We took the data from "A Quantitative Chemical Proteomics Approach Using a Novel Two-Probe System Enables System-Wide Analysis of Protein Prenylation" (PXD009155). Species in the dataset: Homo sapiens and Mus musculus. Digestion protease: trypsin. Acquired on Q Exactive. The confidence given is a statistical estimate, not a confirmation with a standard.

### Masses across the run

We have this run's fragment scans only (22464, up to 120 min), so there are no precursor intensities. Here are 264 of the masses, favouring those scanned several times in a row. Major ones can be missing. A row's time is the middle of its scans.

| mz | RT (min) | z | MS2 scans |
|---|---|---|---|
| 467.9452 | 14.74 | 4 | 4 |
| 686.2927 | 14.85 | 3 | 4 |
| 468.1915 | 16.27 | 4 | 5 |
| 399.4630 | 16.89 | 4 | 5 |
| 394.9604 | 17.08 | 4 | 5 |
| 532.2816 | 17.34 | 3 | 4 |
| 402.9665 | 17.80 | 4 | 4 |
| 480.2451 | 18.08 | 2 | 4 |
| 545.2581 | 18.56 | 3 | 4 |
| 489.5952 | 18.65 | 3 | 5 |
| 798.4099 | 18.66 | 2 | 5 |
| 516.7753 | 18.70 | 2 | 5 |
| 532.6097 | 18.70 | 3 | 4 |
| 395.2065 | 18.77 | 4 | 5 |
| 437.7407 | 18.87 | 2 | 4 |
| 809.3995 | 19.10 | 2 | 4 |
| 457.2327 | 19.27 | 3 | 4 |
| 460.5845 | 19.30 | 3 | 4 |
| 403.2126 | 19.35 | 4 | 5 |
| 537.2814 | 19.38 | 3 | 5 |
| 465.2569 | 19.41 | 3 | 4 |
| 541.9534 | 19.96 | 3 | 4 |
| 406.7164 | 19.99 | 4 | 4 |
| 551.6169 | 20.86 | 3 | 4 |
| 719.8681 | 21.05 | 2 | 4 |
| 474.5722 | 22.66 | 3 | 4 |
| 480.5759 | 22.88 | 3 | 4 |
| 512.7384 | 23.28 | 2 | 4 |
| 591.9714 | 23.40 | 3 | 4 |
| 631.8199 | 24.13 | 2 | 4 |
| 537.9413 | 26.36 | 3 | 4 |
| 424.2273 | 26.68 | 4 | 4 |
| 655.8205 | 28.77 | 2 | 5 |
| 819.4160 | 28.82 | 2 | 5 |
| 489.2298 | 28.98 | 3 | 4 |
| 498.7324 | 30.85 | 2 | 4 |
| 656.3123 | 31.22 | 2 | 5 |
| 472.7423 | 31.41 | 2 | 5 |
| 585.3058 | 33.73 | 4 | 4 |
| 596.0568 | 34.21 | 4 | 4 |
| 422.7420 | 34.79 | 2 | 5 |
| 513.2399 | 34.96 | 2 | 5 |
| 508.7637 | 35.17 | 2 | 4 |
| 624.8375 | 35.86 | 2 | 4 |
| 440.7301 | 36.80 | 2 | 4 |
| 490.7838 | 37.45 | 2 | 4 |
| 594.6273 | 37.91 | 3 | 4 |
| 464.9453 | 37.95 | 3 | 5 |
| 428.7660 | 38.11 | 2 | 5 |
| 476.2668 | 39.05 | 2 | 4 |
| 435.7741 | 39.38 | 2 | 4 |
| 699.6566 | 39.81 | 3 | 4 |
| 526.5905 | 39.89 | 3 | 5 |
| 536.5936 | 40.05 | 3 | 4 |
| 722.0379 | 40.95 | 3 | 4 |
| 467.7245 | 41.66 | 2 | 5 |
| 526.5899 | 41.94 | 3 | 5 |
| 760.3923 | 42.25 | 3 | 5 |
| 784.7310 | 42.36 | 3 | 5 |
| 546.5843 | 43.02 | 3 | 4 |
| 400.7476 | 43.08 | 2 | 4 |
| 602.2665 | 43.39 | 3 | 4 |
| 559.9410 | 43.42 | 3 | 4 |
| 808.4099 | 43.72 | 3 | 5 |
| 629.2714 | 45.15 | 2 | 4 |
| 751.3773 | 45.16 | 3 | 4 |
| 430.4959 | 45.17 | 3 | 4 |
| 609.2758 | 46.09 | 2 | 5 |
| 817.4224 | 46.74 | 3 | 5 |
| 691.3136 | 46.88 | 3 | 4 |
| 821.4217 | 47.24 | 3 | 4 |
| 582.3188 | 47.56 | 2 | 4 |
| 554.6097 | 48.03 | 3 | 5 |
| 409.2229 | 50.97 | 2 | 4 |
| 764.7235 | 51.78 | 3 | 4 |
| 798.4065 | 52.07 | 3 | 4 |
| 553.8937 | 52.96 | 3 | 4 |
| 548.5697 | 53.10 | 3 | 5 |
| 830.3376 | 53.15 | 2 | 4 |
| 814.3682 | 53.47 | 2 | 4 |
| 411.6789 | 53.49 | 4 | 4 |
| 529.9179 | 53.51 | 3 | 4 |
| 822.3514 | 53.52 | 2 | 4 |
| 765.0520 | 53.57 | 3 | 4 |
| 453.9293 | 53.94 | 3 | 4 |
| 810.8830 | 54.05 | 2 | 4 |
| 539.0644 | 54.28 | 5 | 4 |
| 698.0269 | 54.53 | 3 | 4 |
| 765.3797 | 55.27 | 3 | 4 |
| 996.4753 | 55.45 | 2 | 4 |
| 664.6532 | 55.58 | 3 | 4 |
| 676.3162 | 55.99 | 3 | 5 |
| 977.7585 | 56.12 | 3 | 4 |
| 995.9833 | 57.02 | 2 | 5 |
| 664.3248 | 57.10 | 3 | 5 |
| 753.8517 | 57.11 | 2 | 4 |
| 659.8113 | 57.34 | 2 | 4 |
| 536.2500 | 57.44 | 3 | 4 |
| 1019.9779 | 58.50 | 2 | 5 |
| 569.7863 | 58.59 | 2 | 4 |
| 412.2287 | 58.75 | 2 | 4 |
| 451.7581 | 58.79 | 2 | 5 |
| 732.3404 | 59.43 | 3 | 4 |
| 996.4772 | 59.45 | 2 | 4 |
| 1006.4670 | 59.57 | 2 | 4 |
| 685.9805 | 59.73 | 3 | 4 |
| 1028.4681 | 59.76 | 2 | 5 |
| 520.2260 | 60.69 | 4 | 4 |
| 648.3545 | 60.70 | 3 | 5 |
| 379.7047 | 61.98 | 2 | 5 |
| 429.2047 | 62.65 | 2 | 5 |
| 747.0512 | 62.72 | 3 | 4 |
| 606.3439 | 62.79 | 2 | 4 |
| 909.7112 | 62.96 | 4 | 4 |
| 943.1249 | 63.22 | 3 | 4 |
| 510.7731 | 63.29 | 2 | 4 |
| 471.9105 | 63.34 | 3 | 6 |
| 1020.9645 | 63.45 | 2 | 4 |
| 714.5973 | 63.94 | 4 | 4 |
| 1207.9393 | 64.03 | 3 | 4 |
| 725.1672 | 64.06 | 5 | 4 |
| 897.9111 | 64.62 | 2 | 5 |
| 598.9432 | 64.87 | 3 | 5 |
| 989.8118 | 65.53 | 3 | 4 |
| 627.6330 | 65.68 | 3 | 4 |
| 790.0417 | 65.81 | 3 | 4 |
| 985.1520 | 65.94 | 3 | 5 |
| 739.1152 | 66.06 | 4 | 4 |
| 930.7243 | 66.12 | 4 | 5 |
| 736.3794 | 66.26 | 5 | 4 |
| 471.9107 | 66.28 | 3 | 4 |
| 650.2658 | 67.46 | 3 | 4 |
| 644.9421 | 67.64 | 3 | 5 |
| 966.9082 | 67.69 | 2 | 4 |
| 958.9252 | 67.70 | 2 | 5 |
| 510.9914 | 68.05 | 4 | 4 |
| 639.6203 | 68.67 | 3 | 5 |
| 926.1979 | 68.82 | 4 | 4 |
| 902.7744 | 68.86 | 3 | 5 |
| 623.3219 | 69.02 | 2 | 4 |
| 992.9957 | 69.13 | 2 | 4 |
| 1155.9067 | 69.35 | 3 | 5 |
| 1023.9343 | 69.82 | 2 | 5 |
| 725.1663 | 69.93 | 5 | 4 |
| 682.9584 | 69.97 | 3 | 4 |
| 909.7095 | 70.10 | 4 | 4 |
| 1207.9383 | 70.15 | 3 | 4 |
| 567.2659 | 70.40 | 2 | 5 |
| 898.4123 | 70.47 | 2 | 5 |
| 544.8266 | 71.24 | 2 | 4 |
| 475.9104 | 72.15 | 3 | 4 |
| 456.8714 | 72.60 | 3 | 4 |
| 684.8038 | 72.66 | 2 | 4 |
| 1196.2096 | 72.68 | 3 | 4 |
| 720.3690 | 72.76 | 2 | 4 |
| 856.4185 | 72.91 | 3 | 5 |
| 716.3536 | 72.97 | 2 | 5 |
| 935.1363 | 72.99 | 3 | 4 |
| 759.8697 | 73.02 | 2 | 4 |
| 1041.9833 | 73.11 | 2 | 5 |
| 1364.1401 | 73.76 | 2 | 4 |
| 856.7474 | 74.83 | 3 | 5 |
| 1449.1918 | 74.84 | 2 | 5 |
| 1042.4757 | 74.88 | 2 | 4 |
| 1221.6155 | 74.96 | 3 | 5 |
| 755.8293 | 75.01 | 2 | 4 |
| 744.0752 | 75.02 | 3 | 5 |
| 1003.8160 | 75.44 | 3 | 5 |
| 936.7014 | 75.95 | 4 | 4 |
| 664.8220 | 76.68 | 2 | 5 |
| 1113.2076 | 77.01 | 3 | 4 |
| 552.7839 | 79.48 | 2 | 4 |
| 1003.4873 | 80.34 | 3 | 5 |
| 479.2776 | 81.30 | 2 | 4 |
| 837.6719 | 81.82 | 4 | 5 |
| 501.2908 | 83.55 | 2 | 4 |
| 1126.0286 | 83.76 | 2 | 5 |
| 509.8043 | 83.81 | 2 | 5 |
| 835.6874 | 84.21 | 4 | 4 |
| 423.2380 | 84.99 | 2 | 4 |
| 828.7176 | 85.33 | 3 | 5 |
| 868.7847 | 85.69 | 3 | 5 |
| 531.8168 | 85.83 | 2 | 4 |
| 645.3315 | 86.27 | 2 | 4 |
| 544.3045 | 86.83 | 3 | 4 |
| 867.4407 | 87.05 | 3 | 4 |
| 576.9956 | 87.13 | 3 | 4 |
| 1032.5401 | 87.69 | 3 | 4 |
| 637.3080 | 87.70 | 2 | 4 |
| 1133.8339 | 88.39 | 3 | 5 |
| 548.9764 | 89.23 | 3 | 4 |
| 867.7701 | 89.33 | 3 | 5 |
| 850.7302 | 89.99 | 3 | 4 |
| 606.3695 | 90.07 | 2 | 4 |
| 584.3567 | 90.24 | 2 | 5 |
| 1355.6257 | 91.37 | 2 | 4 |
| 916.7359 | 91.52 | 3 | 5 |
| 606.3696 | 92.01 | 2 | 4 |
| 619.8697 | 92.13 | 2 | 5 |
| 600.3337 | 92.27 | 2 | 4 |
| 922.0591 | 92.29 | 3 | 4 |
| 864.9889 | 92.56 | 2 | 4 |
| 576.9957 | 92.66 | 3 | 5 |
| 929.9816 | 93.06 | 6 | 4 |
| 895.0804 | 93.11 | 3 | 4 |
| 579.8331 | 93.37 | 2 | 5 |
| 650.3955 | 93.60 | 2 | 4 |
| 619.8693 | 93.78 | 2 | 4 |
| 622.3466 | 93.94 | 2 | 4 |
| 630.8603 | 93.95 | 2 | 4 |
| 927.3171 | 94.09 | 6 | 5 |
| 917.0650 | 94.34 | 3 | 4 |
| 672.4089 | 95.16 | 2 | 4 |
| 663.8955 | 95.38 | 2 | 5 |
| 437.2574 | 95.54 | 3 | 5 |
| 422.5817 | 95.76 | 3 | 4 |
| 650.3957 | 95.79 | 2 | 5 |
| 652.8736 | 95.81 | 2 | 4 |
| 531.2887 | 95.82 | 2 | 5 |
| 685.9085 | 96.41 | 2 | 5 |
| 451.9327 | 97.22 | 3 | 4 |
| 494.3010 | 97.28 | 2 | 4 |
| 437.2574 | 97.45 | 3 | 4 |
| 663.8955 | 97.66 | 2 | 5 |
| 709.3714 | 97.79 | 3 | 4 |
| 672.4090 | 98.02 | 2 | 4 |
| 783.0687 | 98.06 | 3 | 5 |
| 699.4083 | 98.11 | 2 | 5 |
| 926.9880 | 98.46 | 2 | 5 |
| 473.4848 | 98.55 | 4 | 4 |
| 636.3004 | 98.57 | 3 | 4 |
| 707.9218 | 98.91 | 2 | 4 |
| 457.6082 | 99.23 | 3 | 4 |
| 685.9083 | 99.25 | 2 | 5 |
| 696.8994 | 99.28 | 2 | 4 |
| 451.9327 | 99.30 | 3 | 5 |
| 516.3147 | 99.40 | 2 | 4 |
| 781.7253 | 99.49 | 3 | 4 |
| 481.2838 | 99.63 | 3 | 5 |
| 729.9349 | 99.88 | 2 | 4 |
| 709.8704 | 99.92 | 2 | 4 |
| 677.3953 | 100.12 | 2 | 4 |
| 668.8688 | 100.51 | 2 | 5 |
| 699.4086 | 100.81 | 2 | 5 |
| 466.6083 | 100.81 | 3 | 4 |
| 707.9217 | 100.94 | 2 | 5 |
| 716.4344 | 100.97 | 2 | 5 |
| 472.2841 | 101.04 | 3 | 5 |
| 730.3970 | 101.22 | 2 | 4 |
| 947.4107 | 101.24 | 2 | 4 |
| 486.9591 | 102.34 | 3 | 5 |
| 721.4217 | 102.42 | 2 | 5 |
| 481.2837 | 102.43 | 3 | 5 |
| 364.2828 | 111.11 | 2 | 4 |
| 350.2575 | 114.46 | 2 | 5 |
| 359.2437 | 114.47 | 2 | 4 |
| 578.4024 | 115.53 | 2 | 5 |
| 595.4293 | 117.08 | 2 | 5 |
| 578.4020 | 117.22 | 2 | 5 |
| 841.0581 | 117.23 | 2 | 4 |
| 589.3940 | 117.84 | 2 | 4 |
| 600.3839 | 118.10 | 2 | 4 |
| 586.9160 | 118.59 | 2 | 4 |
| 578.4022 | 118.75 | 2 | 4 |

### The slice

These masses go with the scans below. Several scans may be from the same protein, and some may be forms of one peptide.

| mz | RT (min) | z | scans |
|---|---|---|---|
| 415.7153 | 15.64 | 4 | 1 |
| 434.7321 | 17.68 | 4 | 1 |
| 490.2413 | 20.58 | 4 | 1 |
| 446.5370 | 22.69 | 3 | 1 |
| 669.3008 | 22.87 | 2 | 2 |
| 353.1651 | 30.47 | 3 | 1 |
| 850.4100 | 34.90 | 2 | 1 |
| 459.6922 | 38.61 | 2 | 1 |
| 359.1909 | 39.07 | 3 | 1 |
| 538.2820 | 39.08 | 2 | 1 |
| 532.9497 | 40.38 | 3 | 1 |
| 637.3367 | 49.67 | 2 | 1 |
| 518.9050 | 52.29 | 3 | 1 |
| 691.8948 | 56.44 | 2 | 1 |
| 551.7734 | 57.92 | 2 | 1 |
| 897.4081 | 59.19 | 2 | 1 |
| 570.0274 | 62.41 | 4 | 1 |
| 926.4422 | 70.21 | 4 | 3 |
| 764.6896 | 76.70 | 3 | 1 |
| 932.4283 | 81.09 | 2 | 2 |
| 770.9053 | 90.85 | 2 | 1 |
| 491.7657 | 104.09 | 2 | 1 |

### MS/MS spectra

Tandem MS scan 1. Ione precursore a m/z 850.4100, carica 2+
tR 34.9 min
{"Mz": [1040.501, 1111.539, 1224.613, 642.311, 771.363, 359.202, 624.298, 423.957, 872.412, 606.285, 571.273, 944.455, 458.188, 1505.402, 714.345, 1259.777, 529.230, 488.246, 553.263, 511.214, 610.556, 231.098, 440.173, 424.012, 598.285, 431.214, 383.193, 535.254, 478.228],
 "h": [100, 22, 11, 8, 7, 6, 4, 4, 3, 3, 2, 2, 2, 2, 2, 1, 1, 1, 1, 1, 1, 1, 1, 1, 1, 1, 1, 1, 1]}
Best candidate: GTSTELAPATGPEEPSR
Estimated probability: 99%
Close rivals: -
Explained peaks: 231.10 [internal-TE]; 359.20 [y3]; 431.21 [internal-STEL]; 458.19 [b5-H2O]; 488.25 [y4]; 553.26 [internal-PATGPE]; 571.27 [b6-H2O]; 642.31 [b7-H2O]; 714.35 [y6]; 771.36 [y7]; 872.41 [y8]; 1040.50 [y10]; 1111.54 [y11]; 1224.61 [y12]

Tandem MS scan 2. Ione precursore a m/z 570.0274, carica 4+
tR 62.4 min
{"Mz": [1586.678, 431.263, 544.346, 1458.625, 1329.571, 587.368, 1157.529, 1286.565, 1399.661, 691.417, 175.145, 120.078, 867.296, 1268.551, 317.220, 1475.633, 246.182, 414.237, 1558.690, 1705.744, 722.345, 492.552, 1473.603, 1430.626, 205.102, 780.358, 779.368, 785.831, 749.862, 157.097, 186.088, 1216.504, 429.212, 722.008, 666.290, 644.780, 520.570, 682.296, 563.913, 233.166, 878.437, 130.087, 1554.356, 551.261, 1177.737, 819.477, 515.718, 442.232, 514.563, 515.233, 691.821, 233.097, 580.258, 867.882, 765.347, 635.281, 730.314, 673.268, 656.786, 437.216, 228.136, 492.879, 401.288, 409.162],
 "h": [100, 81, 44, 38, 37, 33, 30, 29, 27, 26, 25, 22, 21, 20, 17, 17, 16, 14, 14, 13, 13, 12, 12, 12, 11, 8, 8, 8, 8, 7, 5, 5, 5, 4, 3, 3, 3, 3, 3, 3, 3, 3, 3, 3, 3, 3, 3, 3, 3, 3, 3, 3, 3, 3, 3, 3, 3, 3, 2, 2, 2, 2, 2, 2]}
Best candidate: not identified

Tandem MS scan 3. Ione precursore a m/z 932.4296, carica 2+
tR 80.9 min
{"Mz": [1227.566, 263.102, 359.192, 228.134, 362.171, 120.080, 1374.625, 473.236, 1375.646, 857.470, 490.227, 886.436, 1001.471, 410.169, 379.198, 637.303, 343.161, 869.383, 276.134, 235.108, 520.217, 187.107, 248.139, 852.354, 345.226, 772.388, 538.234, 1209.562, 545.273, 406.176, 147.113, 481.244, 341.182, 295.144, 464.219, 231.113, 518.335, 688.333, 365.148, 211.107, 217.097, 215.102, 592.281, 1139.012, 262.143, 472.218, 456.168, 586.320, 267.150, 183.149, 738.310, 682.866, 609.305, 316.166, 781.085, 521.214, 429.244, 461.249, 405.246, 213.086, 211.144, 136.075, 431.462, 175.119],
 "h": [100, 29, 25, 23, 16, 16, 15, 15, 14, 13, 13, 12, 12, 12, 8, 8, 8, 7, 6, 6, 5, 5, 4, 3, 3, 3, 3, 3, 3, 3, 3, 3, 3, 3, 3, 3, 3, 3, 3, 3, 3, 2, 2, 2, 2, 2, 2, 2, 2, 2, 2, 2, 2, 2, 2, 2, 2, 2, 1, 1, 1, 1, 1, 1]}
Best candidate: FDVQFPEN[+0.9840]NWINPDK
Estimated probability: 90%
Close rivals: FDVQFPENN[+0.9840]WINPDK (prob. 10%)
Positional isomers that this scan does not fully resolve.
Explained peaks (first sequence): 120.08 [imm. F]; 147.11 [y1]; 187.11 [internal-DV-CO]; 213.09 [internal-PD]; 215.10 [internal-DV]; 228.13 [internal-VQ]; 235.11 [a2]; 248.14 [internal-QF-CO]; 262.14 [y2]; 263.10 [b2]; 276.13 [internal-QF]; 341.18 [y3-H2O]; 343.16 [internal-DVQ]; 359.19 [y3]; 362.17 [b3]; 472.22 [b4-H2O]; 473.24 [y4]; 490.23 [b4]; 586.32 [y5]; 609.31 [a5]; 637.30 [b5]; 772.39 [y6]; 886.44 [y7]; 1001.47 [y8]; 1209.56 [y10-H2O]; 1227.57 [y10]; 1374.63 [y11]

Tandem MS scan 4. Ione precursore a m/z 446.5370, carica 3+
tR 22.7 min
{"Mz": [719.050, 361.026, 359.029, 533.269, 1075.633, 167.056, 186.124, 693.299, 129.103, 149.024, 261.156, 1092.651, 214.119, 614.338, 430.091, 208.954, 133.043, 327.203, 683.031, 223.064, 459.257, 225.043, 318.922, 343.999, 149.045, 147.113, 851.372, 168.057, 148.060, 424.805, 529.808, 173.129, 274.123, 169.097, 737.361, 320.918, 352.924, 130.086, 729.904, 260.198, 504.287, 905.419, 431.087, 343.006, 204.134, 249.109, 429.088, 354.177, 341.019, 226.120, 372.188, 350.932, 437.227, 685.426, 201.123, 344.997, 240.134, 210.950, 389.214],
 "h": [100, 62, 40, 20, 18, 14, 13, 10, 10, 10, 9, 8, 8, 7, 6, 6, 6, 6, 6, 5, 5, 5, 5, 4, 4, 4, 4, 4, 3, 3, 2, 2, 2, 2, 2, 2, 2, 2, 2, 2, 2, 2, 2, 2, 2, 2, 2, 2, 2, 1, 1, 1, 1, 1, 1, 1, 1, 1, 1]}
Best candidate: NVLC[+57.0215]SAC[+57.0215]SGQGGK
Estimated probability: 99%
Close rivals: -
Explained peaks: 129.10 [y1-H2O]; 130.09 [y1-NH3]; 133.04 [imm. C(cam)]; 147.11 [y1]; 186.12 [a2]; 204.13 [y2]; 214.12 [b2]; 261.16 [y3]; 327.20 [b3]; 372.19 [y4-NH3]; 389.21 [y4]; 533.27 [y6]; 693.30 [y7]; 851.37 [y9]

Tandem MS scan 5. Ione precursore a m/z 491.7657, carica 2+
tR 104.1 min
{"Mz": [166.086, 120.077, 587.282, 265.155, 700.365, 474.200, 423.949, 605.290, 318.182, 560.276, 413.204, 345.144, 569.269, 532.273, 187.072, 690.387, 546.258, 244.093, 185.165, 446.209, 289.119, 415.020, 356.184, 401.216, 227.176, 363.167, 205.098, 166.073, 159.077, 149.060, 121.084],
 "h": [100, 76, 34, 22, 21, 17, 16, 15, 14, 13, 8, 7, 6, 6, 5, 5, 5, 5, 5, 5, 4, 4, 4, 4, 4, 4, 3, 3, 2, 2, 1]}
Best candidate: TGEGFLLVF
Estimated probability: 99%
Close rivals: -
Explained peaks: 159.08 [b2]; 166.09 [y1]; 187.07 [internal-GE]; 205.10 [internal-GF]; 227.18 [internal-LL]; 244.09 [internal-GEG]; 265.16 [y2]; 318.18 [internal-GFL]; 345.14 [b4]; 474.20 [b5-H2O]; 587.28 [b6-H2O]; 605.29 [b6]; 700.37 [b7-H2O]

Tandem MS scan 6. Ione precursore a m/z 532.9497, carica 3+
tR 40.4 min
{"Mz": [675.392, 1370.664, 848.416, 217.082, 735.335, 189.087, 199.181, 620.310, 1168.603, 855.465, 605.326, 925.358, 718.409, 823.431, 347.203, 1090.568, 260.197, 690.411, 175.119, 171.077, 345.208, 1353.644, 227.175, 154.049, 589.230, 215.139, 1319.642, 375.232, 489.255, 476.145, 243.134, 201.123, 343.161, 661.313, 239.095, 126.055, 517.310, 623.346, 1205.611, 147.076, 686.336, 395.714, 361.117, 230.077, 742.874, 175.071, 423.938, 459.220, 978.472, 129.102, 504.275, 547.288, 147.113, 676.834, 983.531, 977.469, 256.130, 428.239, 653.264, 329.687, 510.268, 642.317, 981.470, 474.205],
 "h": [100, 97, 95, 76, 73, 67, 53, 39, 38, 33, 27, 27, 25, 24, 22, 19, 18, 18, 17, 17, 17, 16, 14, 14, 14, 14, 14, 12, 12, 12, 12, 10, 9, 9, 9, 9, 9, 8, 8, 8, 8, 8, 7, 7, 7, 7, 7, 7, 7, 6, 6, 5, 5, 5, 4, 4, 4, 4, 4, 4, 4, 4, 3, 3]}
Best candidate: LLSDGQQHLTESLR
Estimated probability: 99%
Close rivals: -
Explained peaks: 175.12 [y1]; 199.18 [a2]; 227.18 [b2]; 375.23 [y3]; 428.24 [y7 2+]; 504.28 [y4]; 547.29 [b10 2+]; 605.33 [y5]; 642.32 [y11 2+]; 676.83 [y12-H2O 2+]; 718.41 [y6]; 855.47 [y7]; 983.53 [y8]; 1168.60 [y10]; 1353.64 [y12-NH3]; 1370.66 [y12]

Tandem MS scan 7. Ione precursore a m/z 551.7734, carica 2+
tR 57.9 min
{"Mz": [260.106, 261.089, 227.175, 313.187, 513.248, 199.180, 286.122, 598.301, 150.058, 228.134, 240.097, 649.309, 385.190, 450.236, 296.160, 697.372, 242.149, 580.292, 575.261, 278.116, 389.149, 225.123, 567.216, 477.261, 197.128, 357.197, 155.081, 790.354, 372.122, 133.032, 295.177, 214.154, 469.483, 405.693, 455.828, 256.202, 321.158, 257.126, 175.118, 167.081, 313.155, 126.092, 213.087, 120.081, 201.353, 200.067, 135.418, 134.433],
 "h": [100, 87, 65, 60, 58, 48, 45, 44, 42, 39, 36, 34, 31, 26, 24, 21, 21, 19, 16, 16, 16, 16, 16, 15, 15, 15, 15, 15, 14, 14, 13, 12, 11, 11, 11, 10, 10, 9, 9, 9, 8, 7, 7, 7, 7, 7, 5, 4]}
Best candidate: QLAPGMVQQM
Estimated probability: 99%
Close rivals: -
Explained peaks: 150.06 [y1]; 214.15 [a2]; 225.12 [b2-NH3]; 242.15 [b2]; 260.11 [y2-H2O]; 261.09 [y2-NH3]; 278.12 [y2]; 286.12 [internal-PGM]; 295.18 [b3-H2O]; 296.16 [b3-NH3]; 313.19 [b3]; 385.19 [internal-PGMV]; 389.15 [y3-NH3]; 450.24 [b5-NH3]; 513.25 [internal-PGMVQ]; 580.29 [b6-H2O]; 598.30 [b6]; 697.37 [b7]; 790.35 [y7]

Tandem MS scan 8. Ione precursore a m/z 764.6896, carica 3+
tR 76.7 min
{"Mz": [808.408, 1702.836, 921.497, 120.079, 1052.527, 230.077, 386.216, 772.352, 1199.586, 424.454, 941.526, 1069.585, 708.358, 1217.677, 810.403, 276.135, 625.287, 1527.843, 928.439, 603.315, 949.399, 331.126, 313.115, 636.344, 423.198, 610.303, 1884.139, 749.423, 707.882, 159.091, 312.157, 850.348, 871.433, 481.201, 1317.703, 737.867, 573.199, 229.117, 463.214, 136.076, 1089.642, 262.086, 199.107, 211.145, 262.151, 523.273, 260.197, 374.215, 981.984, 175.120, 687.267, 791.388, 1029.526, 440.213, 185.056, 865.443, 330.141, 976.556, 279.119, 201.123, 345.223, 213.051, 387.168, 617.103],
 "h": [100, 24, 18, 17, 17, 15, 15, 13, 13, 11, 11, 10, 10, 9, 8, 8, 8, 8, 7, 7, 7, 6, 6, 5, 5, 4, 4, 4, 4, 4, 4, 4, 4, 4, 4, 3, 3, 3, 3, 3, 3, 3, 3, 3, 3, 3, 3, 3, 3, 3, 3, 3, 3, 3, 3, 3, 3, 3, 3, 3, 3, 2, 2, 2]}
Best candidate: DNTC[+57.0215]VVEFQFMLPTSHPNR
Estimated probability: 99%
Close rivals: -
Explained peaks: 120.08 [imm. F]; 175.12 [y1]; 199.11 [internal-PT]; 201.12 [internal-VE-CO]; 211.15 [internal-LP]; 213.05 [b2-NH3]; 229.12 [internal-VE]; 230.08 [b2]; 262.09 [internal-TC[+57.0215]]; 276.14 [internal-FQ]; 279.12 [internal-FM]; 313.12 [b3-H2O]; 331.13 [b3]; 386.22 [y3]; 423.20 [internal-PTSH]; 523.27 [y4]; 573.20 [b5-NH3]; 610.30 [y5]; 737.87 [y12 2+]; 791.39 [y7-NH3]; 808.41 [y7]; 921.50 [y8]; 1052.53 [y9]; 1199.59 [y10]; 1702.84 [y14]

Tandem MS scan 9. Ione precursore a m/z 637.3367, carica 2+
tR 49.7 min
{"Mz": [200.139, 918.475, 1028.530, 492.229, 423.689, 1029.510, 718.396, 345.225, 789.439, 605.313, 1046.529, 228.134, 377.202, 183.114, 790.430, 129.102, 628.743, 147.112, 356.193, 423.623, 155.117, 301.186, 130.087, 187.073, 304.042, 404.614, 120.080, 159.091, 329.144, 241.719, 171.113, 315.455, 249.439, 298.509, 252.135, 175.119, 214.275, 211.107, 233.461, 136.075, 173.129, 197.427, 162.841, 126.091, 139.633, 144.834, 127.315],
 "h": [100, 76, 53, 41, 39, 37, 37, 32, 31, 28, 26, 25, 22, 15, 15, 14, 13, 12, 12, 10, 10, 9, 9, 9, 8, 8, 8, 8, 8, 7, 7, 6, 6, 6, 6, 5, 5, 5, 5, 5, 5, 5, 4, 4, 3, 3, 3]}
Best candidate: NLQEALIDTEK
Estimated probability: 99%
Close rivals: -
Explained peaks: 129.10 [y1-H2O]; 130.09 [y1-NH3]; 147.11 [y1]; 200.14 [a2]; 211.11 [b2-NH3]; 228.13 [b2]; 329.14 [internal-QEA]; 356.19 [b3]; 377.20 [y3]; 492.23 [y4]; 605.31 [y5]; 718.40 [y6]; 789.44 [y7]; 918.48 [y8]; 1028.53 [y9-H2O]; 1029.51 [y9-NH3]; 1046.53 [y9]

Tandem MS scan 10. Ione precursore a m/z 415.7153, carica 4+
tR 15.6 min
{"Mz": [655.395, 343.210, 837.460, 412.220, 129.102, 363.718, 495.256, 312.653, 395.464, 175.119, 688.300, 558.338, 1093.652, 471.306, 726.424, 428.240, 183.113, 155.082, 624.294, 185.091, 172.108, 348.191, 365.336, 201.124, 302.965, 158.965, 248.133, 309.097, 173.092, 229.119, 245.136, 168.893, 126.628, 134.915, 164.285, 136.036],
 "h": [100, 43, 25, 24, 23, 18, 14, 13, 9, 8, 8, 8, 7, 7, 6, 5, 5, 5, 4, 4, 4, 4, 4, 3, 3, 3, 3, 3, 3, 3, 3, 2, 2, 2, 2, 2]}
Best candidate: EKTAM[+15.9949]EVEAPSKPAR
Estimated probability: 99%
Close rivals: -
Explained peaks: 155.08 [internal-TA-H2O]; 172.11 [y3 2+]; 173.09 [internal-TA]; 175.12 [y1]; 185.09 [internal-PS]; 201.12 [internal-EV-CO]; 229.12 [internal-EV]; 343.21 [y3]; 363.72 [y7 2+]; 412.22 [b4-H2O]; 428.24 [y8 2+]; 471.31 [y4]; 558.34 [y5]; 655.40 [y6]; 688.30 [b6-H2O]; 726.42 [y7]; 837.46 [y8-H2O]

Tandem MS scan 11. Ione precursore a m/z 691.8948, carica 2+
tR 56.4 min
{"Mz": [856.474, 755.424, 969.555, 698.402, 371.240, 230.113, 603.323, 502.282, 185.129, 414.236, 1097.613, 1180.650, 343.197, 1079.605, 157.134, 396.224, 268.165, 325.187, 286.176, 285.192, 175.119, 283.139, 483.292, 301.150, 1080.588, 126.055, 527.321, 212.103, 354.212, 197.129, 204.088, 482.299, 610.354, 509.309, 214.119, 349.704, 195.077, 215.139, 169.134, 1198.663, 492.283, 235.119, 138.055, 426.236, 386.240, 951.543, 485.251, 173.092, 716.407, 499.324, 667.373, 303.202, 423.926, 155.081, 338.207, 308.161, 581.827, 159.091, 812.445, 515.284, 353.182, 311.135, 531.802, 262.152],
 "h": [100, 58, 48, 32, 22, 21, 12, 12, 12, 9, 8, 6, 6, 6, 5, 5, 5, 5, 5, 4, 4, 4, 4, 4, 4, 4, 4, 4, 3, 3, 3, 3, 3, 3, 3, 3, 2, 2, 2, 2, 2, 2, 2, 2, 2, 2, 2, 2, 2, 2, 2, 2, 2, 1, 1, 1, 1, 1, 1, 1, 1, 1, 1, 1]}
Best candidate: LATQLTGPVMPVR
Estimated probability: 99%
Close rivals: -
Explained peaks: 155.08 [internal-GP]; 157.13 [a2]; 169.13 [internal-PV-CO]; 173.09 [internal-AT]; 175.12 [y1]; 185.13 [b2]; 197.13 [internal-PV]; 212.10 [internal-TQ-H2O]; 215.14 [internal-LT]; 230.11 [internal-TQ]; 268.17 [b3-H2O]; 283.14 [internal-ATQ-H2O]; 286.18 [b3]; 301.15 [internal-ATQ]; 325.19 [internal-TQL-H2O]; 343.20 [internal-TQL]; 349.70 [y6 2+]; 354.21 [y3-NH3]; 371.24 [y3]; 386.24 [a4]; 396.22 [b4-H2O]; 414.24 [b4]; 485.25 [y4-NH3]; 499.32 [a5]; 502.28 [y4]; 509.31 [b5-H2O]; 527.32 [b5]; 610.35 [b6-H2O]; 667.37 [b7-H2O]; 698.40 [y6]; 755.42 [y7]; 856.47 [y8]; 951.54 [y9-H2O]; 969.56 [y9]; 1079.61 [y10-H2O]; 1080.59 [y10-NH3]; 1097.61 [y10]; 1180.65 [y11-H2O]; 1198.66 [y11]

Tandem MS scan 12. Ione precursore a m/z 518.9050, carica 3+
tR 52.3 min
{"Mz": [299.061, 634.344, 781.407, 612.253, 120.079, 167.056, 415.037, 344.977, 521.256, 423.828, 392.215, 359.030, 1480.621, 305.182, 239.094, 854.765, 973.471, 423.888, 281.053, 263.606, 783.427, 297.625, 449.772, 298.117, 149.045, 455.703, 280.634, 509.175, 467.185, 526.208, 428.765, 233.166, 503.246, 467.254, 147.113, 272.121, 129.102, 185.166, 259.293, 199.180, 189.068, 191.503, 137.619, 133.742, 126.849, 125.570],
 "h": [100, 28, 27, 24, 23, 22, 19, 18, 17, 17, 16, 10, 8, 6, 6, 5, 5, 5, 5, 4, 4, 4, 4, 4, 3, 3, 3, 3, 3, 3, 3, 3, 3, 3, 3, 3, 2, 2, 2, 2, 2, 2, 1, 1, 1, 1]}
Best candidate: QWNNC[+57.0215]AFLESSAK
Estimated probability: 99%
Close rivals: -
Explained peaks: 120.08 [imm. F]; 129.10 [y1-H2O]; 147.11 [y1]; 298.12 [b2-NH3]; 305.18 [y3]; 392.22 [y4]; 503.25 [y5-H2O]; 521.26 [y5]; 526.21 [b4-NH3]; 634.34 [y6]; 781.41 [y7]

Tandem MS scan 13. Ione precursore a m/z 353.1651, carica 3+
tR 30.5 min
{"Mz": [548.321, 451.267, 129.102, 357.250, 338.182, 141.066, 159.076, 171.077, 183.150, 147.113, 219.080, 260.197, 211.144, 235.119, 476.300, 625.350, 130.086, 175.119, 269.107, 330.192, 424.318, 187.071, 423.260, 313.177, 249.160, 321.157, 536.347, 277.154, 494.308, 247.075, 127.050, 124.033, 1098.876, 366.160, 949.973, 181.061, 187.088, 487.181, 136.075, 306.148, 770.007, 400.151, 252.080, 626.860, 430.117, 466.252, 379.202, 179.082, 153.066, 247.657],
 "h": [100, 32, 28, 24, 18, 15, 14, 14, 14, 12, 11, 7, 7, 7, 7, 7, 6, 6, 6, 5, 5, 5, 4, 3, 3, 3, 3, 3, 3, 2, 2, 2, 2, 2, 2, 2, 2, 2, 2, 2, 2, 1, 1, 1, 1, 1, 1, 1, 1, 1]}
Best candidate: GEDMMHPLK
Estimated probability: 99%
Close rivals: -
Explained peaks: 129.10 [y1-H2O]; 130.09 [y1-NH3]; 147.11 [y1]; 159.08 [a2]; 187.07 [b2]; 247.66 [y4 2+]; 260.20 [y2]; 313.18 [y5 2+]; 357.25 [y3]; 366.16 [internal-MHP]; 476.30 [y4-H2O]; 494.31 [y4]; 625.35 [y5]

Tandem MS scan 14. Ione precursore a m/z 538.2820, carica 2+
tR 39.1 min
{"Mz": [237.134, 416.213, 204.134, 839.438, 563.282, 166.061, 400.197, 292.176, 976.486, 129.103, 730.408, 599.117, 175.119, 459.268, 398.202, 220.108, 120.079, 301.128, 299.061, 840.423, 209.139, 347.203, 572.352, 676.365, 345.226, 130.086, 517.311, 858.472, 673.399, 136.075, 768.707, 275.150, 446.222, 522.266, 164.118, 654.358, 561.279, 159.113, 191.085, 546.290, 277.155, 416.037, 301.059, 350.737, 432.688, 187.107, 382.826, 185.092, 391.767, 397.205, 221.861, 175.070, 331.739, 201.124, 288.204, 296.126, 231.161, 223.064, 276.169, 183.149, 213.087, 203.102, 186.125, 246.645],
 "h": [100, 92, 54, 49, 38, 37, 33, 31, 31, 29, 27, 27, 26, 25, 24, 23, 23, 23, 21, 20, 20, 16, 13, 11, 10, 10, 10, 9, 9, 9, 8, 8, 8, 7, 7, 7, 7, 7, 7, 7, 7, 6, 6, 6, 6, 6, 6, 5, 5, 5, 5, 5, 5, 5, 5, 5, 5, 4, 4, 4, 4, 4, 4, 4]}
Best candidate: VHYLFPDGK
Estimated probability: 99%
Close rivals: -
Explained peaks: 120.08 [imm. F]; 129.10 [y1-H2O]; 130.09 [y1-NH3]; 136.08 [imm. Y]; 185.09 [internal-PD-CO]; 186.13 [y2-H2O]; 187.11 [y2-NH3]; 204.13 [y2]; 209.14 [a2]; 213.09 [internal-PD]; 237.13 [b2]; 277.16 [internal-YL]; 301.13 [internal-HY]; 398.20 [y4-H2O]; 400.20 [b3]; 416.21 [y4]; 561.28 [internal-HYLF]; 563.28 [y5]; 676.37 [y6]; 976.49 [y8]

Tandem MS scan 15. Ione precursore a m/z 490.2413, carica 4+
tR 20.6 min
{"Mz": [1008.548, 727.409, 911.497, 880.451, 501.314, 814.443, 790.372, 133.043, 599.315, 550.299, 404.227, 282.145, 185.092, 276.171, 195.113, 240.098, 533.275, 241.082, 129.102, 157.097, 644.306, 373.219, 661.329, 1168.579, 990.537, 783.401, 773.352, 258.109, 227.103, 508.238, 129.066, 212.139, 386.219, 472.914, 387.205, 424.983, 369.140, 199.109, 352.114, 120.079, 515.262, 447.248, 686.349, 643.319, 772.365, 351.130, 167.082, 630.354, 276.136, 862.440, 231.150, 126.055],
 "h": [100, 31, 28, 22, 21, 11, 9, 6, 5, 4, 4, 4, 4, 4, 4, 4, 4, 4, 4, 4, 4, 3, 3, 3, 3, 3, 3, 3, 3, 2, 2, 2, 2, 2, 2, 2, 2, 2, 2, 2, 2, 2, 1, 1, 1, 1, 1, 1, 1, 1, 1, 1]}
Best candidate: KFQEQEC[+57.0215]PPSPEPTRK
Estimated probability: 99%
Close rivals: -
Explained peaks: 120.08 [imm. F]; 129.10 [y1-H2O]; 133.04 [imm. C(cam)]; 157.10 [internal-PS-CO]; 167.08 [internal-PS-H2O]; 185.09 [internal-PS]; 195.11 [internal-PP]; 199.11 [internal-PT]; 227.10 [internal-PE]; 240.10 [internal-QE-H2O]; 258.11 [internal-QE]; 276.14 [internal-FQ]; 276.17 [b2]; 282.15 [internal-PPS]; 386.22 [b3-H2O]; 387.21 [b3-NH3]; 404.23 [b3]; 447.25 [y8-H2O 2+]; 501.31 [y4]; 508.24 [internal-PPSPE]; 515.26 [b4-H2O]; 533.28 [b4]; 630.35 [y5]; 643.32 [b5-H2O]; 644.31 [b5-NH3]; 661.33 [b5]; 727.41 [y6]; 772.37 [b6-H2O]; 773.35 [b6-NH3]; 790.37 [b6]; 814.44 [y7]; 911.50 [y8]; 990.54 [y9-H2O]; 1008.55 [y9]; 1168.58 [y10]

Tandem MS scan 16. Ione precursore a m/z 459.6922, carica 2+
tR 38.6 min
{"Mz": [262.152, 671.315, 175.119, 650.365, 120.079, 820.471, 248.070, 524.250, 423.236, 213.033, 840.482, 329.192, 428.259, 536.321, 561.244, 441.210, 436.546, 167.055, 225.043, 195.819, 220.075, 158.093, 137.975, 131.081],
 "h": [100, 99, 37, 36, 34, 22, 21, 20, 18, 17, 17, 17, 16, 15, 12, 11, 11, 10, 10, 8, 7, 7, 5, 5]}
Best candidate: SC[+57.0215]FFDSR
Estimated probability: 95%
Close rivals: -
Explained peaks: 120.08 [imm. F]; 158.09 [y1-NH3]; 175.12 [y1]; 220.08 [a2]; 248.07 [b2]; 262.15 [y2]; 524.25 [y4]; 671.32 [y5]

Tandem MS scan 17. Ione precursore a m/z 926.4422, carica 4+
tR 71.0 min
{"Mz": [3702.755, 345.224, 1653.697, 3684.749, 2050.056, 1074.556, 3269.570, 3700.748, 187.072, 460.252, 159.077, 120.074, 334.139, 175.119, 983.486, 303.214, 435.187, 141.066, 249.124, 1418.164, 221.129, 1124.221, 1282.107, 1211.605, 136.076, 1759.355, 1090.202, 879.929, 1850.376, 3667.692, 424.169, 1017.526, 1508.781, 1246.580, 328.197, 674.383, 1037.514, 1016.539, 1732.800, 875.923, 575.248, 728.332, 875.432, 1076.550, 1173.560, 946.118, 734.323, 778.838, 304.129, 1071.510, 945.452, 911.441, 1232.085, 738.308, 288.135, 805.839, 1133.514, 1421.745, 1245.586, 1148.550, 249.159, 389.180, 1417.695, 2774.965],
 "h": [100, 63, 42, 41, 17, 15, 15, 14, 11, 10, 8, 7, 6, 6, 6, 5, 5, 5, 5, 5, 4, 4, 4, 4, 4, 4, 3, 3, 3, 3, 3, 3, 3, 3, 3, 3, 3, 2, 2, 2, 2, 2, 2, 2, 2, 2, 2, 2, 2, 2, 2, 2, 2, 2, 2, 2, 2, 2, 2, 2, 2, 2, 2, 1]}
Best candidate: no peptide assigned

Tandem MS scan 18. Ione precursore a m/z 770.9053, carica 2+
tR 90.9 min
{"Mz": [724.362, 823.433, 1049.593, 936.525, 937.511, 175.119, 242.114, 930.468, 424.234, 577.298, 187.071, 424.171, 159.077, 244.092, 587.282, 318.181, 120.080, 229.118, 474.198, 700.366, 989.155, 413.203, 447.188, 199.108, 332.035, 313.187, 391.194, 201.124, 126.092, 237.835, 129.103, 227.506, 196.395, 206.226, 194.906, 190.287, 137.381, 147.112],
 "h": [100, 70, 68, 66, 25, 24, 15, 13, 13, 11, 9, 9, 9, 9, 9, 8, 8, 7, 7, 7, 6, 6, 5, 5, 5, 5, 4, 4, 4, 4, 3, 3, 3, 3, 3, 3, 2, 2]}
Against scan 5, the neutral mass is about 558.28 Da heavier. The peaks in common include scan 5's b2. Moved by the same mass: scan 5's y1 to 724.36 (y6 here), y2 to 823.43 (y7 here).
Best candidate: TGEGFLLVFSVTDR
Estimated probability: 99%
Close rivals: -
Explained peaks: 120.08 [imm. F]; 159.08 [b2]; 175.12 [y1]; 187.07 [internal-GE]; 201.12 [internal-VT]; 244.09 [internal-GEG]; 318.18 [internal-GFL]; 391.19 [y3]; 474.20 [b5-H2O]; 577.30 [y5]; 587.28 [b6-H2O]; 700.37 [b7-H2O]; 724.36 [y6]; 823.43 [y7]; 936.53 [y8]; 1049.59 [y9]

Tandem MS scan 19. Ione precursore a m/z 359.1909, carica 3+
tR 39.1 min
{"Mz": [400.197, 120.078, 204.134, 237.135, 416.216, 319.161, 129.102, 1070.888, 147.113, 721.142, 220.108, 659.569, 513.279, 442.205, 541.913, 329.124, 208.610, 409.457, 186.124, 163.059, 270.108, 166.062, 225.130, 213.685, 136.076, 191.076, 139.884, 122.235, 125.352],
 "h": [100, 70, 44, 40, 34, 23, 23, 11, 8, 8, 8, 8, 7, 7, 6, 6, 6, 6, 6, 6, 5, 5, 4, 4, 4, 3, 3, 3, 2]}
The same neutral mass as scan 14, at another charge and at about the same time. Recurring here: scan 14's b2, b3, y2 and y4.
Best candidate: VHYLFPDGK
Estimated probability: 99%
Close rivals: -
Explained peaks: 120.08 [imm. F]; 129.10 [y1-H2O]; 136.08 [imm. Y]; 147.11 [y1]; 186.12 [y2-H2O]; 204.13 [y2]; 208.61 [y4 2+]; 237.14 [b2]; 270.11 [internal-PDG]; 319.16 [y3]; 400.20 [b3]; 416.22 [y4]; 513.28 [b4]

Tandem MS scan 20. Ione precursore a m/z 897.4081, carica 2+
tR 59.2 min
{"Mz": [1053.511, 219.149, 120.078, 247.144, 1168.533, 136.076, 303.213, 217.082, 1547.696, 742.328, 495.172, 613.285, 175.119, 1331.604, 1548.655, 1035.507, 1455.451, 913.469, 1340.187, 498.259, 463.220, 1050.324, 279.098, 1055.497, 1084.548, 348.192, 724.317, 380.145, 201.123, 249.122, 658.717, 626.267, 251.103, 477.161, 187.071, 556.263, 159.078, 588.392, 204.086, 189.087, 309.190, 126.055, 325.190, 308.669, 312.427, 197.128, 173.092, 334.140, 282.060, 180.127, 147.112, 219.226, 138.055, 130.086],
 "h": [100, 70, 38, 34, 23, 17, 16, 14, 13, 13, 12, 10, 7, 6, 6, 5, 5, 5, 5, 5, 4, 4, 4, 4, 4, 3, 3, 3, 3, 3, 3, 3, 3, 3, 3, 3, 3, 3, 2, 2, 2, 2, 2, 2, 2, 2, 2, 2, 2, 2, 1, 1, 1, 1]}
Best candidate: FVTDYDPTIEDSYTK
Estimated probability: 99%
Close rivals: -
Explained peaks: 120.08 [imm. F]; 130.09 [y1-NH3]; 136.08 [imm. Y]; 147.11 [y1]; 189.09 [internal-TD-CO]; 201.12 [internal-VT]; 217.08 [internal-TD]; 219.15 [a2]; 247.14 [b2]; 251.10 [internal-SY]; 279.10 [internal-DY]; 348.19 [b3]; 380.15 [internal-TDY]; 463.22 [b4]; 495.17 [internal-TDYD]; 498.26 [y4]; 556.26 [internal-PTIED]; 613.29 [y5]; 724.32 [y6-H2O]; 742.33 [y6]; 1035.51 [y9-H2O]; 1053.51 [y9]; 1168.53 [y10]; 1331.60 [y11]; 1547.70 [y13]

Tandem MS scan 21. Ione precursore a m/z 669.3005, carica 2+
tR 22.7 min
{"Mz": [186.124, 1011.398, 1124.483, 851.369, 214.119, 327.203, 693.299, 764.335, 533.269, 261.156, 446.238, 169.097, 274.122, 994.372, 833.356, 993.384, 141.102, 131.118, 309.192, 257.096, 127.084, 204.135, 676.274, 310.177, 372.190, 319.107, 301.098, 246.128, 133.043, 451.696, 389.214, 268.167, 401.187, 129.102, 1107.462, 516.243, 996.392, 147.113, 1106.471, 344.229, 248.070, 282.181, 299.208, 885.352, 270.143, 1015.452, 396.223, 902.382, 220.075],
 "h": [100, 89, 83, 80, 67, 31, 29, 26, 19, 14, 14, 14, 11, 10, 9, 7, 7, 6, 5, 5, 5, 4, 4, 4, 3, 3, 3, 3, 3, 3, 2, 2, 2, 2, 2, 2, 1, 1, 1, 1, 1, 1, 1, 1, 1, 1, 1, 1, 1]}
Same neutral mass as scan 4, at another charge and at about the same time. Shared peaks include scan 4's b3, y1, y2, y3, y4, y6, y7 and y9.
Best candidate: NVLC[+57.0215]SAC[+57.0215]SGQGGK
Estimated probability: 99%
Close rivals: -
Explained peaks: 129.10 [y1-H2O]; 133.04 [imm. C(cam)]; 147.11 [y1]; 186.12 [a2]; 204.14 [y2]; 214.12 [b2]; 220.08 [internal-C[+57.0215]S-CO]; 246.13 [internal-LC[+57.0215]-CO]; 248.07 [internal-C[+57.0215]S]; 261.16 [y3]; 274.12 [internal-LC[+57.0215]]; 299.21 [a3]; 301.10 [internal-C[+57.0215]SA-H2O]; 309.19 [b3-H2O]; 310.18 [b3-NH3]; 319.11 [internal-C[+57.0215]SA]; 327.20 [b3]; 372.19 [y4-NH3]; 389.21 [y4]; 446.24 [y5]; 516.24 [y6-NH3]; 533.27 [y6]; 676.27 [y7-NH3]; 693.30 [y7]; 764.34 [y8]; 833.36 [y9-H2O]; 851.37 [y9]; 993.38 [y10-H2O]; 994.37 [y10-NH3]; 1011.40 [y10]; 1106.47 [y11-H2O]; 1107.46 [y11-NH3]; 1124.48 [y11]

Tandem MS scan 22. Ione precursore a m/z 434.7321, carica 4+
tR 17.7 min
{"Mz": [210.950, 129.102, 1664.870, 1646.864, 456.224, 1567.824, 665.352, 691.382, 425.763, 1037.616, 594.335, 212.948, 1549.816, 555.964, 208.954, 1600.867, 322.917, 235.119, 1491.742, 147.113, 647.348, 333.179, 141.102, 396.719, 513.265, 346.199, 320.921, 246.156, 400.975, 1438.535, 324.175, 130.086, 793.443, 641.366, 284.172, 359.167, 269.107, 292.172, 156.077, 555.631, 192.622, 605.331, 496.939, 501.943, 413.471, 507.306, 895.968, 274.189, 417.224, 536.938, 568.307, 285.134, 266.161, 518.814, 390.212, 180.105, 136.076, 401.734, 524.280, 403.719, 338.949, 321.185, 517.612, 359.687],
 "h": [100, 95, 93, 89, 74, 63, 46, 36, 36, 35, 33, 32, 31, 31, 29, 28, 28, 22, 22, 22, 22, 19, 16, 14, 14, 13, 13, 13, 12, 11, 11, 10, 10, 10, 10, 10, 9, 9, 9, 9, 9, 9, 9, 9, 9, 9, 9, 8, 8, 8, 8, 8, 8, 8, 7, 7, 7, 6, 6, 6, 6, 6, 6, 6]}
Best candidate: APSRN[+0.9840]GM[+15.9949]VLKPHFHK
Estimated probability: 95%
Close rivals: -
Explained peaks: 129.10 [y1-H2O]; 130.09 [y1-NH3]; 141.10 [a2]; 147.11 [y1]; 266.16 [y2-H2O]; 284.17 [y2]; 333.18 [y5 2+]; 359.17 [internal-SRN[+0.9840]]; 390.21 [b11 3+]; 456.22 [internal-PSRN[+0.9840]]; 555.63 [y14 3+]; 568.31 [y4]; 605.33 [y10 2+]; 665.35 [y5]; 793.44 [y6]; 1549.82 [y13-H2O]; 1567.82 [y13]; 1600.87 [y14-CH4SO]; 1646.86 [y14-H2O]; 1664.87 [y14]

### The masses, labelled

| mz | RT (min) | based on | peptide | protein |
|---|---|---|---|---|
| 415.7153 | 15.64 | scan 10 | EKTAM[+15.9949]EVEAPSKPAR | C11orf98 |
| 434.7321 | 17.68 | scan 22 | APSRN[+0.9840]GM[+15.9949]VLKPHFHK | RPL13 |
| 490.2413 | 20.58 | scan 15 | KFQEQEC[+57.0215]PPSPEPTRK | RRAS2 |
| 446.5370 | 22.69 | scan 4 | NVLC[+57.0215]SAC[+57.0215]SGQGGK | DNAJA2 |
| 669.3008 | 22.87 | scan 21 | NVLC[+57.0215]SAC[+57.0215]SGQGGK | DNAJA2 |
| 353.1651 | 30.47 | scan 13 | GEDMMHPLK | DNAJA2 |
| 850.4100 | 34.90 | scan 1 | GTSTELAPATGPEEPSR | PRICKLE3 |
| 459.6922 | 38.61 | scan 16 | SC[+57.0215]FFDSR | CENPE |
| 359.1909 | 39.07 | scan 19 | VHYLFPDGK | DPCD |
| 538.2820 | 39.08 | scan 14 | VHYLFPDGK | DPCD |
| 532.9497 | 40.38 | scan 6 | LLSDGQQHLTESLR | CENPE |
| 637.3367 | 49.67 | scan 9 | NLQEALIDTEK | CEP85L |
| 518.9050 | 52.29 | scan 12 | QWNNC[+57.0215]AFLESSAK | RAP1B (or a close relative) |
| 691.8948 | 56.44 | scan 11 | LATQLTGPVMPVR | RPL13 |
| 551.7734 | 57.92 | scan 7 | QLAPGMVQQM | DNAJA2 |
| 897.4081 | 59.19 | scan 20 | FVTDYDPTIEDSYTK | RRAS2 |
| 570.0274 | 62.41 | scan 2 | unknown | - |
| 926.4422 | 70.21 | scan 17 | unknown | - |
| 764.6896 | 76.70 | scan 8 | DNTC[+57.0215]VVEFQFMLPTSHPNR | ACACA |
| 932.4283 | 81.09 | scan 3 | FDVQFPEN[+0.9840]NWINPDK (site uncertain) | DNAJA2 |
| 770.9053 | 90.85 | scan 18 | TGEGFLLVFSVTDR | RRAS2 |
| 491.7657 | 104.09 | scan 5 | TGEGFLLVF | RRAS2 |

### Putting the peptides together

- Scans 3, 4, 7, 13 and 21: 4 peptides of DnaJ homolog subfamily A member 2 (DNAJA2, O60884). These scans cover residues 113-121, 140-152, 173-182 and 333-347 of its 412 residues.
- Scans 5, 15, 18 and 20: 4 peptides of Ras-related protein R-Ras2 (RRAS2, P62070). These scans cover residues 39-53, 85-98 and 177-192 of its 204 residues.
- Scans 6 and 16: 2 peptides of Centromere-associated protein E (CENPE, Q02224). These scans cover residues 2081-2094 and 2642-2648 of its 2701 residues.
- Scans 11 and 22: 2 peptides of Large ribosomal subunit protein eL13 (RPL13, P26373). These scans cover residues 2-16 and 146-158 of its 211 residues.